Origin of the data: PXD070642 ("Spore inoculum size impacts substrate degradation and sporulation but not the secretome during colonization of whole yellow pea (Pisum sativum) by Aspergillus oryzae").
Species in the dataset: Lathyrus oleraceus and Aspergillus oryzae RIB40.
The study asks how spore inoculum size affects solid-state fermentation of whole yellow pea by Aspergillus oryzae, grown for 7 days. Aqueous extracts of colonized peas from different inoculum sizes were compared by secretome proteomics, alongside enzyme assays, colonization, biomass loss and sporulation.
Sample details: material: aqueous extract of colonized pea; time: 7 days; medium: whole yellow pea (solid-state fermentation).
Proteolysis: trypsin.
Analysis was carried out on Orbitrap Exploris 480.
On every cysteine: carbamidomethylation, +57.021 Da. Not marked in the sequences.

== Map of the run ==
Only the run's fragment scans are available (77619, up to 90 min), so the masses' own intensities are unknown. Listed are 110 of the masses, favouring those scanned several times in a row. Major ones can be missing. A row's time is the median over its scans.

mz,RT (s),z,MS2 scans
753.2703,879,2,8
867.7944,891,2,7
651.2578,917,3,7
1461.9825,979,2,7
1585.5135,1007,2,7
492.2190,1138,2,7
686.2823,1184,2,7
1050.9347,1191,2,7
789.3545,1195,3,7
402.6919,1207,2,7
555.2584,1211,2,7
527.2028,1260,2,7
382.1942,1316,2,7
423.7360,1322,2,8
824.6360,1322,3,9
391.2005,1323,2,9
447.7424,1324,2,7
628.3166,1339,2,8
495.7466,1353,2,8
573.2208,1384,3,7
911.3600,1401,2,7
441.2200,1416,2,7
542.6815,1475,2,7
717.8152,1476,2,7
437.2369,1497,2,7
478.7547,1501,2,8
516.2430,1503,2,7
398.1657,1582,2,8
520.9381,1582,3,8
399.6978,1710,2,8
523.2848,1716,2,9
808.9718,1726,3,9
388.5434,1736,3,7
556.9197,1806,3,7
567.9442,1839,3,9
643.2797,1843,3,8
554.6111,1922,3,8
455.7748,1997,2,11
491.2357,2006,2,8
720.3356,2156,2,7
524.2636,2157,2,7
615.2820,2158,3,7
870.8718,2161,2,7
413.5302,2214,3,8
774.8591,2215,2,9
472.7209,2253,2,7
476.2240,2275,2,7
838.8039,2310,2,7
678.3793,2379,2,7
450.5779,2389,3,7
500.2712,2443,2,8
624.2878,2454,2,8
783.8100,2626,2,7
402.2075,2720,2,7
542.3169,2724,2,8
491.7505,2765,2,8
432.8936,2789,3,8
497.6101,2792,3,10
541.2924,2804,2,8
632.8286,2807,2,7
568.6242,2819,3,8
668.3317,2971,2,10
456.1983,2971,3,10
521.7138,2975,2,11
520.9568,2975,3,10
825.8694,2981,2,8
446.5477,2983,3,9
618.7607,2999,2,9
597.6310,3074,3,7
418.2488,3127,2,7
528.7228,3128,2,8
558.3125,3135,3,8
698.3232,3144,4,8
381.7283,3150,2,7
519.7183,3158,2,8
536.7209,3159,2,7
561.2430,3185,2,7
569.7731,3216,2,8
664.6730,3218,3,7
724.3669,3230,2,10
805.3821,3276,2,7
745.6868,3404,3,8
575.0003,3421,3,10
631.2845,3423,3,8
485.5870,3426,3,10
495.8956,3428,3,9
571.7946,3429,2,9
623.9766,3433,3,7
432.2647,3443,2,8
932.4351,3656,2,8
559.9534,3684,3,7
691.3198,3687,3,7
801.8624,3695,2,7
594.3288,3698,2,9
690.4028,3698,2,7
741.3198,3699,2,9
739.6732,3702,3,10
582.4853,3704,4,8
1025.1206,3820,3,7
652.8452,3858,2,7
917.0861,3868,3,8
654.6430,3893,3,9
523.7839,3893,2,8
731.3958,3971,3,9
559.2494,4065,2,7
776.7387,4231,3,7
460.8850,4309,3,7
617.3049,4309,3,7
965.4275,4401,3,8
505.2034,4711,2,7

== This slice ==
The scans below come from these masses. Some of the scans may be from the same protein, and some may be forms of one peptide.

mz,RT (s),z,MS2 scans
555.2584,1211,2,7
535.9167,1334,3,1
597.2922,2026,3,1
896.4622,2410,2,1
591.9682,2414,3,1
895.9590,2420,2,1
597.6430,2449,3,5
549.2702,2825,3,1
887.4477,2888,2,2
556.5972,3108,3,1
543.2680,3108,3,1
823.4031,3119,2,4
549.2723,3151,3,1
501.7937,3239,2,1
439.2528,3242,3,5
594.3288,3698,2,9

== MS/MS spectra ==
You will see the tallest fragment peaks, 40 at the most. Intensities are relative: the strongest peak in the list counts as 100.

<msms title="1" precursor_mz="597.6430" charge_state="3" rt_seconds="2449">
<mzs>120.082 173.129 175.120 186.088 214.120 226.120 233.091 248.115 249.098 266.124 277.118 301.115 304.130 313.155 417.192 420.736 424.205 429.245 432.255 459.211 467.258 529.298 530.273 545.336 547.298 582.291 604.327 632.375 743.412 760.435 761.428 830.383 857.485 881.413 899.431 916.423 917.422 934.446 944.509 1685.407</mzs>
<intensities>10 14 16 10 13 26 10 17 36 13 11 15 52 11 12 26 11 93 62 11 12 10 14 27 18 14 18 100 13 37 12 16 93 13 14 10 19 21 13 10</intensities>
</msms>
Top hit: QHPALGQDSPQSLGSLR
ID confidence: near certain
Labelled peaks: 175.120 y1 | 186.088 int(GQ) | 226.120 int(PQ) | 248.115 b2-H2O | 249.098 b2-NH3 | 266.124 b2 | 301.115 int(GQD) | 417.192 b4-NH3 | 420.736 y8-NH3^2 | 424.205 b8^2 | 429.245 y8^2 | 432.255 y4 | 459.211 b9-NH3^2 | 467.258 int(PALGQ) | 529.298 b5-H2O | 530.273 y10^2 | 545.336 y5 | 547.298 b5 | 582.291 int(PALGQD) | 604.327 b6 | 632.375 y6 | 743.412 y7-NH3 | 760.435 y7 | 830.383 b8-NH3 | 857.485 y8 | 916.423 b9-H2O | 917.422 b9-NH3 | 934.446 b9 | 944.509 y9

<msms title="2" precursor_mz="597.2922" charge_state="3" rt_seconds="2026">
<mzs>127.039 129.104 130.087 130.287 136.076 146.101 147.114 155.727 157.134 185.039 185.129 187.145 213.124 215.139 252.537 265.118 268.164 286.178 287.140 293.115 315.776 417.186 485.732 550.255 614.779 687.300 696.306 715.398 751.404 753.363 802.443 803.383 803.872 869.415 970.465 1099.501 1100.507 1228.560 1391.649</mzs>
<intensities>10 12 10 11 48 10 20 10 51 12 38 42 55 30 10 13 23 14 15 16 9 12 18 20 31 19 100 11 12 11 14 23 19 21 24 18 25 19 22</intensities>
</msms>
Top hit: LATLYEETGEHAQAEK
ID confidence: near certain
Labelled peaks: 129.104 y1-H2O | 130.087 y1-NH3 | 136.076 Imm-Y | 147.114 y1 | 157.134 a2 | 185.129 b2 | 187.145 int(TL-CO) | 215.139 int(TL) | 265.118 int(YE-CO) | 268.164 b3-H2O | 286.178 b3 | 293.115 int(YE) | 485.732 y9^2 | 550.255 y10^2 | 614.779 y11^2 | 687.300 y12-H2O^2 | 696.306 y12^2 | 803.383 y14^2 | 869.415 y8 | 970.465 y9 | 1099.501 y10 | 1100.507 y10 13C | 1228.560 y11

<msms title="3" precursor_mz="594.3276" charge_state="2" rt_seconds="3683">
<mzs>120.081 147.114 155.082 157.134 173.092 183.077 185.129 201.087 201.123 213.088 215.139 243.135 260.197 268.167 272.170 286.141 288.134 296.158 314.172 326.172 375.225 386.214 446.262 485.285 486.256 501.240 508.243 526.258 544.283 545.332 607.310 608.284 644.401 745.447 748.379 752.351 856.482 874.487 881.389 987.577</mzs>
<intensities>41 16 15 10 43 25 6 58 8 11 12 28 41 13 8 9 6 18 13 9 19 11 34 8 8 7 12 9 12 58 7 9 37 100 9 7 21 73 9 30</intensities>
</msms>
Top hit: EALETVVADLK
ID confidence: near certain
Labelled peaks: 147.114 y1 | 157.134 int(AL-CO) | 173.092 a2 | 183.077 b2-H2O | 185.129 int(AL) | 201.087 b2 | 201.123 int(TV) | 215.139 int(LE-CO) | 243.135 int(LE) | 260.197 y2 | 286.141 int(VAD) | 296.158 b3-H2O | 314.172 b3 | 375.225 y3 | 446.262 y4 | 485.285 y9-H2O^2 | 526.258 b5-H2O | 545.332 y5 | 644.401 y6 | 745.447 y7 | 856.482 y8-H2O | 874.487 y8 | 987.577 y9

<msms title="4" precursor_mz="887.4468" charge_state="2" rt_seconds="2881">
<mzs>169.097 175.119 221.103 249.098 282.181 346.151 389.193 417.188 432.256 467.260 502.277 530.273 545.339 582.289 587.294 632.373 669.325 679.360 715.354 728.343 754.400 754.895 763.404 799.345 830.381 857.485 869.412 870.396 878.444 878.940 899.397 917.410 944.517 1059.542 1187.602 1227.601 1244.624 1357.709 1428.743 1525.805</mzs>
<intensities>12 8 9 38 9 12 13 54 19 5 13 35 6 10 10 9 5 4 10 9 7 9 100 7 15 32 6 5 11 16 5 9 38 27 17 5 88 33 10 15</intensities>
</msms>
Relative to scan 1, the neutral mass is about 17.03 Da lighter. Shared peaks include scan 1's y1, y4, y5, y6, y8 and y9. Shifted by that mass: scan 1's b2 to 249.098, b5 to 530.273, b6 to 587.294, b9 to 917.410.
Top hit: [Gln->pyro-Glu]-QHPALGQDSPQSLGSLR
ID confidence: near certain
Labelled peaks: 169.097 int(PA) | 175.119 y1 | 221.103 a2 | 249.098 b2 | 282.181 int(PAL) | 346.151 b3 | 389.193 a4 | 417.188 b4 | 432.256 y4 | 467.260 int(PALGQ) | 502.277 a5 | 530.273 b5 | 545.339 y5 | 582.289 int(PALGQD) | 587.294 b6 | 632.373 y6 | 679.360 y13^2 | 715.354 b7 | 754.400 y15-H2O^2 | 754.895 y15-NH3^2 | 763.404 y15^2 | 830.381 b8 | 857.485 y8 | 878.444 precursor-H2O^2 | 878.940 precursor-NH3^2 | 899.397 b9-H2O | 917.410 b9 | 944.517 y9 | 1059.542 y10 | 1187.602 y11 | 1227.601 y12-NH3 | 1244.624 y12 | 1357.709 y13 | 1428.743 y14 | 1525.805 y15

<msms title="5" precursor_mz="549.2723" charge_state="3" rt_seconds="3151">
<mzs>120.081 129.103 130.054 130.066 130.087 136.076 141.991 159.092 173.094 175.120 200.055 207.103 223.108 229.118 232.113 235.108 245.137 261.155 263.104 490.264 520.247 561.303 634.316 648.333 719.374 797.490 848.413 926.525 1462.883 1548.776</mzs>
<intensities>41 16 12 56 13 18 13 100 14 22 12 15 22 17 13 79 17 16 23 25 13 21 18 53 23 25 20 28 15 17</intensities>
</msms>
Top hit: EAEQVIQEASASIDR
ID confidence: very likely
Labelled peaks: 173.094 a2 | 175.120 y1 | 490.264 y4 | 561.303 y5 | 648.333 y6 | 719.374 y7 | 848.413 y8

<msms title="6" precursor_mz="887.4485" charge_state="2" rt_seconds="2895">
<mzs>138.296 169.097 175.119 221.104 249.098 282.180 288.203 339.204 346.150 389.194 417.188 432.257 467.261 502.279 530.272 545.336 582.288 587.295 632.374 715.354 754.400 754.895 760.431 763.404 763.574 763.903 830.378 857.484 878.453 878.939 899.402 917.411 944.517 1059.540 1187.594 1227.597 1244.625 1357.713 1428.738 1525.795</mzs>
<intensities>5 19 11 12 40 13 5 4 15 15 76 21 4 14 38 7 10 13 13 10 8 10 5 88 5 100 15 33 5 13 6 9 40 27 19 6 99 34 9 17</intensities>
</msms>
The same precursor as scan 4 and at about the same time. The peaks in common include scan 4's y9, y10, y11, y12, y13, y14, y15 and y15^2.
Top hit: [Gln->pyro-Glu]-QHPALGQDSPQSLGSLR
ID confidence: near certain
Labelled peaks: 169.097 int(PA) | 175.119 y1 | 221.104 a2 | 249.098 b2 | 282.180 int(PAL) | 288.203 y2 | 339.204 int(PALG) | 346.150 b3 | 389.194 a4 | 417.188 b4 | 432.257 y4 | 467.261 int(PALGQ) | 502.279 a5 | 530.272 b5 | 545.336 y5 | 582.288 int(PALGQD) | 587.295 b6 | 632.374 y6 | 715.354 b7 | 754.400 y15-H2O^2 | 754.895 y15-NH3^2 | 760.431 y7 | 763.404 y15^2 | 763.903 y15^2 13C | 830.378 b8 | 857.484 y8 | 878.939 precursor-NH3^2 | 899.402 b9-H2O | 917.411 b9 | 944.517 y9 | 1059.540 y10 | 1187.594 y11 | 1227.597 y12-NH3 | 1244.625 y12 | 1357.713 y13 | 1428.738 y14 | 1525.795 y15

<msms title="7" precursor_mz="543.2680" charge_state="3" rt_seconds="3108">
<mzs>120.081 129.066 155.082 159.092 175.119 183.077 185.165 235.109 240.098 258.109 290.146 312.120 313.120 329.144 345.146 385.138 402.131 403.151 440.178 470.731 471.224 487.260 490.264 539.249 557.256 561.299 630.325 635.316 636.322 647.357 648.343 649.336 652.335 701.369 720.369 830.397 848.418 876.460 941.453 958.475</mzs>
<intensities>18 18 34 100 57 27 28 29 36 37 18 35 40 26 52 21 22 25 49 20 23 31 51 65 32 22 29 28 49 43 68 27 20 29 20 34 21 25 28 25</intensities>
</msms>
Top hit: no peptide assigned

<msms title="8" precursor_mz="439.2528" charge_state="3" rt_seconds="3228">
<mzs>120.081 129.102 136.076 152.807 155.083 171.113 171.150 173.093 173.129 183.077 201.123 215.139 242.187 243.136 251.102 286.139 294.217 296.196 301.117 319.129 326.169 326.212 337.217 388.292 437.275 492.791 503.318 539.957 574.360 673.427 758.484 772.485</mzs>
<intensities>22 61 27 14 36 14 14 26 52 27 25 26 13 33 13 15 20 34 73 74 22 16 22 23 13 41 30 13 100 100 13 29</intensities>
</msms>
Relative to scan 3, the neutral mass is about 128.10 Da heavier. Moved by the same mass: that scan's y2 to 388.292 (y3 here), y3 to 503.318 (y4 here), y4 to 574.360 (y5 here), y5 to 673.427 (y6 here), y6 to 772.485 (y7 here).
Top hit: EALETVVADLKK
ID confidence: near certain
Labelled peaks: 129.102 y1-H2O | 173.093 a2 | 183.077 b2-H2O | 286.139 int(VAD) | 337.217 y6^2 | 388.292 y3 | 437.275 y8^2 | 492.791 y9-H2O^2 | 503.318 y4 | 574.360 y5 | 673.427 y6 | 772.485 y7

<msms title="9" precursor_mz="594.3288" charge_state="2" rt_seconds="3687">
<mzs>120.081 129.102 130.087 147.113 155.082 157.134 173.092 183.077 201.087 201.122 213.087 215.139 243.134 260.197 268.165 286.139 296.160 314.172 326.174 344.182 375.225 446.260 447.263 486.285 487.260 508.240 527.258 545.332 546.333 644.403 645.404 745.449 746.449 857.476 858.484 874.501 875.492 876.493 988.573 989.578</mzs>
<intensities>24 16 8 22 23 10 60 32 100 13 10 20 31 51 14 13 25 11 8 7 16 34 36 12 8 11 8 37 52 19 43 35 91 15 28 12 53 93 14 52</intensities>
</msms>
The same precursor as scan 3 and at about the same time. The peaks in common include scan 3's y1, y2, y3, y4, y5, y6, y7 and y8.
Top hit: EALETVVADLK
ID confidence: near certain
Labelled peaks: 129.102 y1-H2O | 130.087 y1-NH3 | 147.113 y1 | 173.092 a2 | 183.077 b2-H2O | 201.087 b2 | 201.122 int(TV) | 215.139 int(LE-CO) | 243.134 int(LE) | 260.197 y2 | 286.139 int(VAD) | 296.160 b3-H2O | 314.172 b3 | 326.174 int(LET-H2O) | 344.182 int(LET) | 375.225 y3 | 446.260 y4 | 545.332 y5 | 644.403 y6 | 745.449 y7 | 857.476 y8-NH3 | 874.501 y8

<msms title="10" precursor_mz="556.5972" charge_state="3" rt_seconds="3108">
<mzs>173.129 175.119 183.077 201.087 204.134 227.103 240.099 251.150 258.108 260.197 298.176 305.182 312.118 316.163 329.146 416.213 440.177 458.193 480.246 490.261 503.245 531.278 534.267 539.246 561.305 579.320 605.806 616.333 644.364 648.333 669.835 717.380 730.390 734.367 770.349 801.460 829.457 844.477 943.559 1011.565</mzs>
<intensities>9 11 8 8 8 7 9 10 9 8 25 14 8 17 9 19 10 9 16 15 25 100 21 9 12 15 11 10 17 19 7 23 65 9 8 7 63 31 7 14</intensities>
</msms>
Against scan 5, this peptide measures about 21.97 Da heavier. The peaks in common include that scan's y1, y4, y5 and y6.
Top hit: EAEQVIQEASASIDR, carrying a sodium ion in place of a proton (+21.982 Da) at an undetermined site
ID confidence: very likely
Labelled peaks: 175.119 y1 | 183.077 b2-H2O | 201.087 b2 | 312.118 b3-H2O | 440.177 b4-H2O | 458.193 b4 | 490.261 y4 | 539.246 b5-H2O | 561.305 y5 | 605.806 y11^2 | 648.333 y6 | 669.835 y12^2 | 734.367 y13^2

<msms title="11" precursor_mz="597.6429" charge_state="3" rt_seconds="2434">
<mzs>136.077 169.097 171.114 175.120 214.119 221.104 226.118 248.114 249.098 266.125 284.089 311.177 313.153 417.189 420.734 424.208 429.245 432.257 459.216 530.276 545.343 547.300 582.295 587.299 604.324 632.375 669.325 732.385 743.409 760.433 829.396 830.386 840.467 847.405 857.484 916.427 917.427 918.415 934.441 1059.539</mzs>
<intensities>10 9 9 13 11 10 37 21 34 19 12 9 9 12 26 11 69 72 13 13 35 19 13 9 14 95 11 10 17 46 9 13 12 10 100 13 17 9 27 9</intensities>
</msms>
The same precursor as scan 1 and at about the same time. Recurring here: that scan's y1, y4, y5, y6, y7, y8, y8^2 and y10^2.
Top hit: QHPALGQDSPQSLGSLR
ID confidence: near certain
Labelled peaks: 169.097 int(PA) | 171.114 int(LG) | 175.120 y1 | 226.118 int(PQ) | 248.114 b2-H2O | 249.098 b2-NH3 | 266.125 b2 | 313.153 int(SPQ) | 417.189 b4-NH3 | 420.734 y8-NH3^2 | 424.208 b8^2 | 429.245 y8^2 | 432.257 y4 | 459.216 b9-NH3^2 | 530.276 y10^2 | 545.343 y5 | 547.300 b5 | 587.299 b6-NH3 | 604.324 b6 | 632.375 y6 | 732.385 b7 | 743.409 y7-NH3 | 760.433 y7 | 829.396 b8-H2O | 830.386 b8-NH3 | 840.467 y8-NH3 | 847.405 b8 | 857.484 y8 | 916.427 b9-H2O | 934.441 b9 | 1059.539 y10

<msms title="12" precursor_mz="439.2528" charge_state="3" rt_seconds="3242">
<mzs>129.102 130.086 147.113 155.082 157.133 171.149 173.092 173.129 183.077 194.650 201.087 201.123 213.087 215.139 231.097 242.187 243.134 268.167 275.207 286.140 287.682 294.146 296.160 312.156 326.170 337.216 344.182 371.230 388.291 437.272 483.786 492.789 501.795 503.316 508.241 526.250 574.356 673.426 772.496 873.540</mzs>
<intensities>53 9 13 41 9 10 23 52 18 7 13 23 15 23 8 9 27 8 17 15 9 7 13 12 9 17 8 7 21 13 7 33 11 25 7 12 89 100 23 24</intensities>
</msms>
Same precursor as scan 8 and at about the same time. The peaks in common include scan 8's y3, y4, y5, y6, y6^2, y7 and y8^2.
Top hit: EALETVVADLKK
ID confidence: near certain
Labelled peaks: 129.102 y1-H2O | 130.086 y1-NH3 | 147.113 y1 | 173.092 a2 | 173.129 int(TV-CO) | 183.077 b2-H2O | 194.650 y3^2 | 201.087 b2 | 201.123 int(TV) | 213.087 int(ET-H2O) | 215.139 int(LE-CO) | 231.097 int(ET) | 242.187 int(LK) | 243.134 int(LE) | 275.207 y2 | 286.140 int(VAD) | 287.682 y5^2 | 296.160 b3-H2O | 326.170 int(LET-H2O) | 337.216 y6^2 | 344.182 int(LET) | 371.230 int(TVVA) | 388.291 y3 | 437.272 y8^2 | 492.789 y9-H2O^2 | 501.795 y9^2 | 503.316 y4 | 526.250 b5-H2O | 574.356 y5 | 673.426 y6 | 772.496 y7 | 873.540 y8

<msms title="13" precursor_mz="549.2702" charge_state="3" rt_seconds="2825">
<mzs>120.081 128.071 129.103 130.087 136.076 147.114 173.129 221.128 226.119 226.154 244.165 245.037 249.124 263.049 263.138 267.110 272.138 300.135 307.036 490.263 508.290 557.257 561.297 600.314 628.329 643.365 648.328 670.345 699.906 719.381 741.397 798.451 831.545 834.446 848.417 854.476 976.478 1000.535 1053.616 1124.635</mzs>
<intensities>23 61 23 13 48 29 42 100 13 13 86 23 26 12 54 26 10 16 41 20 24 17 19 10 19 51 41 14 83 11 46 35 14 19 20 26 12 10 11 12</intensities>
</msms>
The same precursor as scan 5, but 5 min earlier. Shared peaks include that scan's y4, y5, y6, y7 and y8.
Top hit: EAEQVIQEASASIDR
ID confidence: very likely
Labelled peaks: 272.138 y2-H2O | 490.263 y4 | 557.257 b5 | 561.297 y5 | 648.328 y6 | 670.345 b6 | 719.381 y7 | 848.417 y8 | 976.478 y9

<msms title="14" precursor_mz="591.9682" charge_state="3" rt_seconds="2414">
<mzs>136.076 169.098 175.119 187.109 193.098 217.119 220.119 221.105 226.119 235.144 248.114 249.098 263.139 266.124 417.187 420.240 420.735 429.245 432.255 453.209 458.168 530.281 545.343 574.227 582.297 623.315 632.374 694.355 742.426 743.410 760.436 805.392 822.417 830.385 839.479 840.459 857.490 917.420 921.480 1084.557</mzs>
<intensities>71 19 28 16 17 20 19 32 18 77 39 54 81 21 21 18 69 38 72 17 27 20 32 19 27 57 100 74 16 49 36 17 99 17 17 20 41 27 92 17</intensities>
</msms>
The same neutral mass as scan 6, in a different charge state, but 8 min earlier. The peaks in common include that scan's b8, b9, y1, y4, y5, y6, y7 and y8.
Top hit: [Gln->pyro-Glu]-QHPALGQDSPQSLGSLR
ID confidence: near certain
Labelled peaks: 169.098 int(PA) | 175.119 y1 | 221.105 a2 | 226.119 int(PQ) | 249.098 b2 | 417.187 b4 | 420.240 y8-H2O^2 | 420.735 y8-NH3^2 | 429.245 y8^2 | 432.255 y4 | 530.281 b5 | 545.343 y5 | 632.374 y6 | 742.426 y7-H2O | 743.410 y7-NH3 | 760.436 y7 | 830.385 b8 | 839.479 y8-H2O | 840.459 y8-NH3 | 857.490 y8 | 917.420 b9
Further peaks fit a co-eluting peptide: VYVQAGIYDR, charge 2, m/z 592.31; its peaks: 263.139 b2 | 453.209 y3 | 623.315 y5 | 694.355 y6 | 822.417 y7 | 921.480 y8

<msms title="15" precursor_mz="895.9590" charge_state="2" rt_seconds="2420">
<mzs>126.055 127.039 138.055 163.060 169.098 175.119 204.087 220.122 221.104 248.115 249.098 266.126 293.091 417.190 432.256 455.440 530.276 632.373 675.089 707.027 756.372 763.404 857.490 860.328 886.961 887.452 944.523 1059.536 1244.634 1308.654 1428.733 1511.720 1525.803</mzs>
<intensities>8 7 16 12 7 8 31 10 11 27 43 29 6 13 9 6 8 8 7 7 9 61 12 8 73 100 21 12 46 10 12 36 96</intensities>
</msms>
Same neutral mass as scan 11, in a different charge state and at about the same time. Shared peaks include scan 11's b2, y1, y4, y6, y8, y10 and y10^2.
Top hit: QHPALGQDSPQSLGSLR
ID confidence: near certain
Labelled peaks: 169.098 int(PA) | 175.119 y1 | 248.115 b2-H2O | 249.098 b2-NH3 | 266.126 b2 | 417.190 b4-NH3 | 432.256 y4 | 530.276 y10^2 | 632.373 y6 | 763.404 y15^2 | 857.490 y8 | 886.961 precursor-H2O^2 | 887.452 precursor-NH3^2 | 944.523 y9 | 1059.536 y10 | 1244.634 y12 | 1428.733 y14 | 1525.803 y15

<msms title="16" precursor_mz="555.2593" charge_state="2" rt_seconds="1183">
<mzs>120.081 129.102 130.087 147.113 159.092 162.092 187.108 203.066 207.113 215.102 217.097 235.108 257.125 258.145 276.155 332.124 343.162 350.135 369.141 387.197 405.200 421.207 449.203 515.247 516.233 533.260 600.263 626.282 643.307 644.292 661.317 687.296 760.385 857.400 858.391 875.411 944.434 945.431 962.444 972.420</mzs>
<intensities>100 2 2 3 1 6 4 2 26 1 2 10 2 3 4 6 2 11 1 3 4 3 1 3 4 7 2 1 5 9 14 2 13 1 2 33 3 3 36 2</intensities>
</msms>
Top hit: FSDVQQEEK
ID confidence: near certain
Labelled peaks: 120.081 Imm-F | 129.102 y1-H2O | 130.087 y1-NH3 | 147.113 y1 | 187.108 int(DV-CO) | 203.066 int(SD) | 207.113 a2 | 215.102 int(DV) | 217.097 b2-H2O | 235.108 b2 | 257.125 int(QQ) | 258.145 y2-H2O | 276.155 y2 | 332.124 b3-H2O | 343.162 int(DVQ) | 350.135 b3 | 405.200 y3 | 421.207 a4 | 449.203 b4 | 515.247 y4-H2O | 516.233 y4-NH3 | 533.260 y4 | 643.307 y5-H2O | 644.292 y5-NH3 | 661.317 y5 | 760.385 y6 | 857.400 y7-H2O | 858.391 y7-NH3 | 875.411 y7 | 944.434 y8-H2O | 945.431 y8-H2O 13C | 962.444 y8

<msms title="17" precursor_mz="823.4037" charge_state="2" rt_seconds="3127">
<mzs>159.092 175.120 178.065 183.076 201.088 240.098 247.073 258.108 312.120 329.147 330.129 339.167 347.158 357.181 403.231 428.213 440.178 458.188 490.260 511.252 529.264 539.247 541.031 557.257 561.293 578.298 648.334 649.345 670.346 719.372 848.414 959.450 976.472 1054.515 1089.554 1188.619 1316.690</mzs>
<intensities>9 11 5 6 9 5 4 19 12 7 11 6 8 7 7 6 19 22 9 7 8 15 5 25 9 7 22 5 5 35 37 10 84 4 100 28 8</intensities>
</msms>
Same neutral mass as scan 5, in a different charge state and at about the same time. Recurring here: that scan's y1, y4, y5, y6, y7 and y8.
Top hit: EAEQVIQEASASIDR
ID confidence: near certain
Labelled peaks: 175.120 y1 | 183.076 b2-H2O | 201.088 b2 | 240.098 int(EQ-H2O) | 258.108 int(EQ) | 312.120 b3-H2O | 329.147 int(AEQ) | 330.129 b3 | 339.167 int(EQV-H2O) | 357.181 int(EQV) | 403.231 y3 | 428.213 int(AEQV) | 440.178 b4-H2O | 458.188 b4 | 490.260 y4 | 529.264 a5 | 539.247 b5-H2O | 557.257 b5 | 561.293 y5 | 648.334 y6 | 670.346 b6 | 719.372 y7 | 848.414 y8 | 959.450 y9-NH3 | 976.472 y9 | 1089.554 y10 | 1188.619 y11 | 1316.690 y12

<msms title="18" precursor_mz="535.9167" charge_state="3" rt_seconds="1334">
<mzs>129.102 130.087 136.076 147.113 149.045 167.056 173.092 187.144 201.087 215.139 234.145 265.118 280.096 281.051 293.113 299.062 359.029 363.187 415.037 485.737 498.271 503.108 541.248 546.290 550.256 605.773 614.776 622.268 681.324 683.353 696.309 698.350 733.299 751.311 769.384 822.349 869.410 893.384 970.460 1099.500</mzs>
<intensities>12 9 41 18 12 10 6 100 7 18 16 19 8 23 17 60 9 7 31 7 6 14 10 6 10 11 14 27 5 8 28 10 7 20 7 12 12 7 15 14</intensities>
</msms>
Compared with scan 2, the neutral mass is about 184.13 Da lighter. The peaks in common include scan 2's y1, y8, y9, y9^2, y10, y10^2, y11^2 and y12^2.
Top hit: TLYEETGEHAQAEK
ID confidence: near certain
Labelled peaks: 129.102 y1-H2O | 130.087 y1-NH3 | 136.076 Imm-Y | 147.113 y1 | 173.092 int(AE-CO) | 187.144 a2 | 201.087 int(AE) | 215.139 b2 | 265.118 int(YE-CO) | 293.113 int(YE) | 485.737 y9^2 | 541.248 y10-H2O^2 | 546.290 y5 | 550.256 y10^2 | 605.773 y11-H2O^2 | 614.776 y11^2 | 683.353 y6 | 696.309 y12^2 | 869.410 y8 | 970.460 y9 | 1099.500 y10

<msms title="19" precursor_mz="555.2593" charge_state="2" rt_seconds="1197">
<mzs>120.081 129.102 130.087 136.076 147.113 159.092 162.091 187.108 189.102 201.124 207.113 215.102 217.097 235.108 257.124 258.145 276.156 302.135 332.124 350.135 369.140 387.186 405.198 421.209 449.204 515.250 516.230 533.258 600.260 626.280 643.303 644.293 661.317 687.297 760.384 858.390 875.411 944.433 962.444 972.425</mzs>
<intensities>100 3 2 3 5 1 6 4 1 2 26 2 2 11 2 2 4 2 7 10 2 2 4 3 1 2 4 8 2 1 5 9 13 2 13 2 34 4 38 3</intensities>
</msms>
Same precursor as scan 16 and at about the same time. Shared peaks include that scan's y1, y2, y3, y4, y5, y6, y7 and y8.
Top hit: FSDVQQEEK
ID confidence: near certain
Labelled peaks: 120.081 Imm-F | 129.102 y1-H2O | 130.087 y1-NH3 | 147.113 y1 | 187.108 int(DV-CO) | 207.113 a2 | 215.102 int(DV) | 217.097 b2-H2O | 235.108 b2 | 257.124 int(QQ) | 258.145 y2-H2O | 276.156 y2 | 302.135 int(SDV) | 332.124 b3-H2O | 350.135 b3 | 387.186 y3-H2O | 405.198 y3 | 421.209 a4 | 449.204 b4 | 515.250 y4-H2O | 516.230 y4-NH3 | 533.258 y4 | 643.303 y5-H2O | 644.293 y5-NH3 | 661.317 y5 | 760.384 y6 | 858.390 y7-NH3 | 875.411 y7 | 944.433 y8-H2O | 962.444 y8

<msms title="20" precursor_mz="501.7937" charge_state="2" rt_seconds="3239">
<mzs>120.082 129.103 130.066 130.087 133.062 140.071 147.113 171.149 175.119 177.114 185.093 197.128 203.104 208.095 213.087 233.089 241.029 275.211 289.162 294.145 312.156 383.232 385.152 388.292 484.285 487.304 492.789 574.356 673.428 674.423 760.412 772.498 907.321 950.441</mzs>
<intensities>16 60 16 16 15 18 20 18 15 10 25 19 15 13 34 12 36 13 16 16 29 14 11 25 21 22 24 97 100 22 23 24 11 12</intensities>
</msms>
Against scan 8, the neutral mass is about 313.16 Da lighter. Shared peaks include scan 8's y3, y5, y6 and y7.
Top hit: ETVVADLKK
ID confidence: near certain
Labelled peaks: 129.103 y1-H2O | 130.087 y1-NH3 | 147.113 y1 | 203.104 a2 | 213.087 b2-H2O | 275.211 y2 | 312.156 b3-H2O | 388.292 y3 | 492.789 precursor-H2O^2 | 574.356 y5 | 673.428 y6 | 772.498 y7

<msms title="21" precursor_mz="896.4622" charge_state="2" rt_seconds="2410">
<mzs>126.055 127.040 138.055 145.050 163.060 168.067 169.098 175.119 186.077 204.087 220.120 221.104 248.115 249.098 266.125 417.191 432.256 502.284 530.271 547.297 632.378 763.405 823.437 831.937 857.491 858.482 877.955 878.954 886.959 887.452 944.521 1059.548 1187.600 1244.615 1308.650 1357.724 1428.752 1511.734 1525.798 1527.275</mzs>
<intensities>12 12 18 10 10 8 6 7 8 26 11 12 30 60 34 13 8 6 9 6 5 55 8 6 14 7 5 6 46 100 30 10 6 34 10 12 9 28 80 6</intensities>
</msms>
Top hit: QHPALGQDSPQSLGSLR as its M+1 isotope
ID confidence: near certain
Labelled peaks: 169.098 int(PA) | 175.119 y1 | 248.115 b2-H2O | 249.098 b2-NH3 | 266.125 b2 | 417.191 b4-NH3 | 432.256 y4 | 530.271 y10^2 | 547.297 b5 | 632.378 y6 | 763.405 y15^2 | 831.937 y16^2 | 857.491 y8 | 886.959 precursor-H2O^2 | 887.452 precursor-NH3^2 | 944.521 y9 | 1059.548 y10 | 1187.600 y11 | 1244.615 y12 | 1357.724 y13 | 1428.752 y14 | 1525.798 y15

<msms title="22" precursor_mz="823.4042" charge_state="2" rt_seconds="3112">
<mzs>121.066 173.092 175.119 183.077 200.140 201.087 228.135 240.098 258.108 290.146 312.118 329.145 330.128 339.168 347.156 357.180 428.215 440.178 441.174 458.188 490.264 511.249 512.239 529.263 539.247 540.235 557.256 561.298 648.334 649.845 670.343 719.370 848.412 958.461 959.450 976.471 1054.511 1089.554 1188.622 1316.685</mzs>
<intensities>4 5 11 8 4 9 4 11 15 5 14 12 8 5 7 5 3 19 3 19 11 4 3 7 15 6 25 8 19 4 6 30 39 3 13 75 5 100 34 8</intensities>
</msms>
The same precursor as scan 17 and at about the same time. Recurring here: scan 17's y5, y6, y7, y8, y9, y10, y11 and y12.
Top hit: EAEQVIQEASASIDR
ID confidence: near certain
Labelled peaks: 173.092 a2 | 175.119 y1 | 183.077 b2-H2O | 200.140 int(QV-CO) | 201.087 b2 | 228.135 int(QV) | 240.098 int(EQ-H2O) | 258.108 int(EQ) | 290.146 y2 | 312.118 b3-H2O | 329.145 int(AEQ) | 330.128 b3 | 428.215 int(AEQV) | 440.178 b4-H2O | 458.188 b4 | 490.264 y4 | 529.263 a5 | 539.247 b5-H2O | 540.235 b5-NH3 | 557.256 b5 | 561.298 y5 | 648.334 y6 | 649.845 y12-H2O^2 | 670.343 b6 | 719.370 y7 | 848.412 y8 | 958.461 y9-H2O | 959.450 y9-NH3 | 976.471 y9 | 1089.554 y10 | 1188.622 y11 | 1316.685 y12

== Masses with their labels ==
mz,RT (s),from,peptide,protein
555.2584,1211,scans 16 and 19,FSDVQQEEK,"DNA, SC111 (Q2U7E8)"
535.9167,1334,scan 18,TLYEETGEHAQAEK,"DNA, SC111 (Q2U7E8)"
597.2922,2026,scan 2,LATLYEETGEHAQAEK,"DNA, SC111 (Q2U7E8)"
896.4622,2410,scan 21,QHPALGQDSPQSLGSLR as its M+1 isotope,"DNA, SC111 (Q2U7E8)"
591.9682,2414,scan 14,[Gln->pyro-Glu]-QHPALGQDSPQSLGSLR,"DNA, SC111 (Q2U7E8)"
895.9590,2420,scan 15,QHPALGQDSPQSLGSLR,"DNA, SC111 (Q2U7E8)"
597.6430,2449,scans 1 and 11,QHPALGQDSPQSLGSLR,"DNA, SC111 (Q2U7E8)"
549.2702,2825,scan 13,EAEQVIQEASASIDR,"DNA, SC111 (Q2U7E8)"
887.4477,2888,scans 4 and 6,[Gln->pyro-Glu]-QHPALGQDSPQSLGSLR,"DNA, SC111 (Q2U7E8)"
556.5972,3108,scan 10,"EAEQVIQEASASIDR, carrying a sodium ion in place of a proton (+21.982 Da) at an undetermined site","DNA, SC111 (Q2U7E8)"
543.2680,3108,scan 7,unknown,-
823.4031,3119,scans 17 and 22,EAEQVIQEASASIDR,"DNA, SC111 (Q2U7E8)"
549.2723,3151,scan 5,EAEQVIQEASASIDR,"DNA, SC111 (Q2U7E8)"
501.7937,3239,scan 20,ETVVADLKK,"DNA, SC111 (Q2U7E8)"
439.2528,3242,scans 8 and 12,EALETVVADLKK,"DNA, SC111 (Q2U7E8)"
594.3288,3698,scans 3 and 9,EALETVVADLK,"DNA, SC111 (Q2U7E8)"

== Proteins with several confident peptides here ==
- Scans 1, 2, 3, 4, 5, 6, 8, 9, 10, 11, 12, 13, 14, 15, 16, 17, 18, 19, 20, 21 and 22: 8 peptides of DNA, SC111 (AO090701000867, Q2U7E8). These scans cover residues 126-141, 152-168, 182-196 and 202-222 of its 222 residues.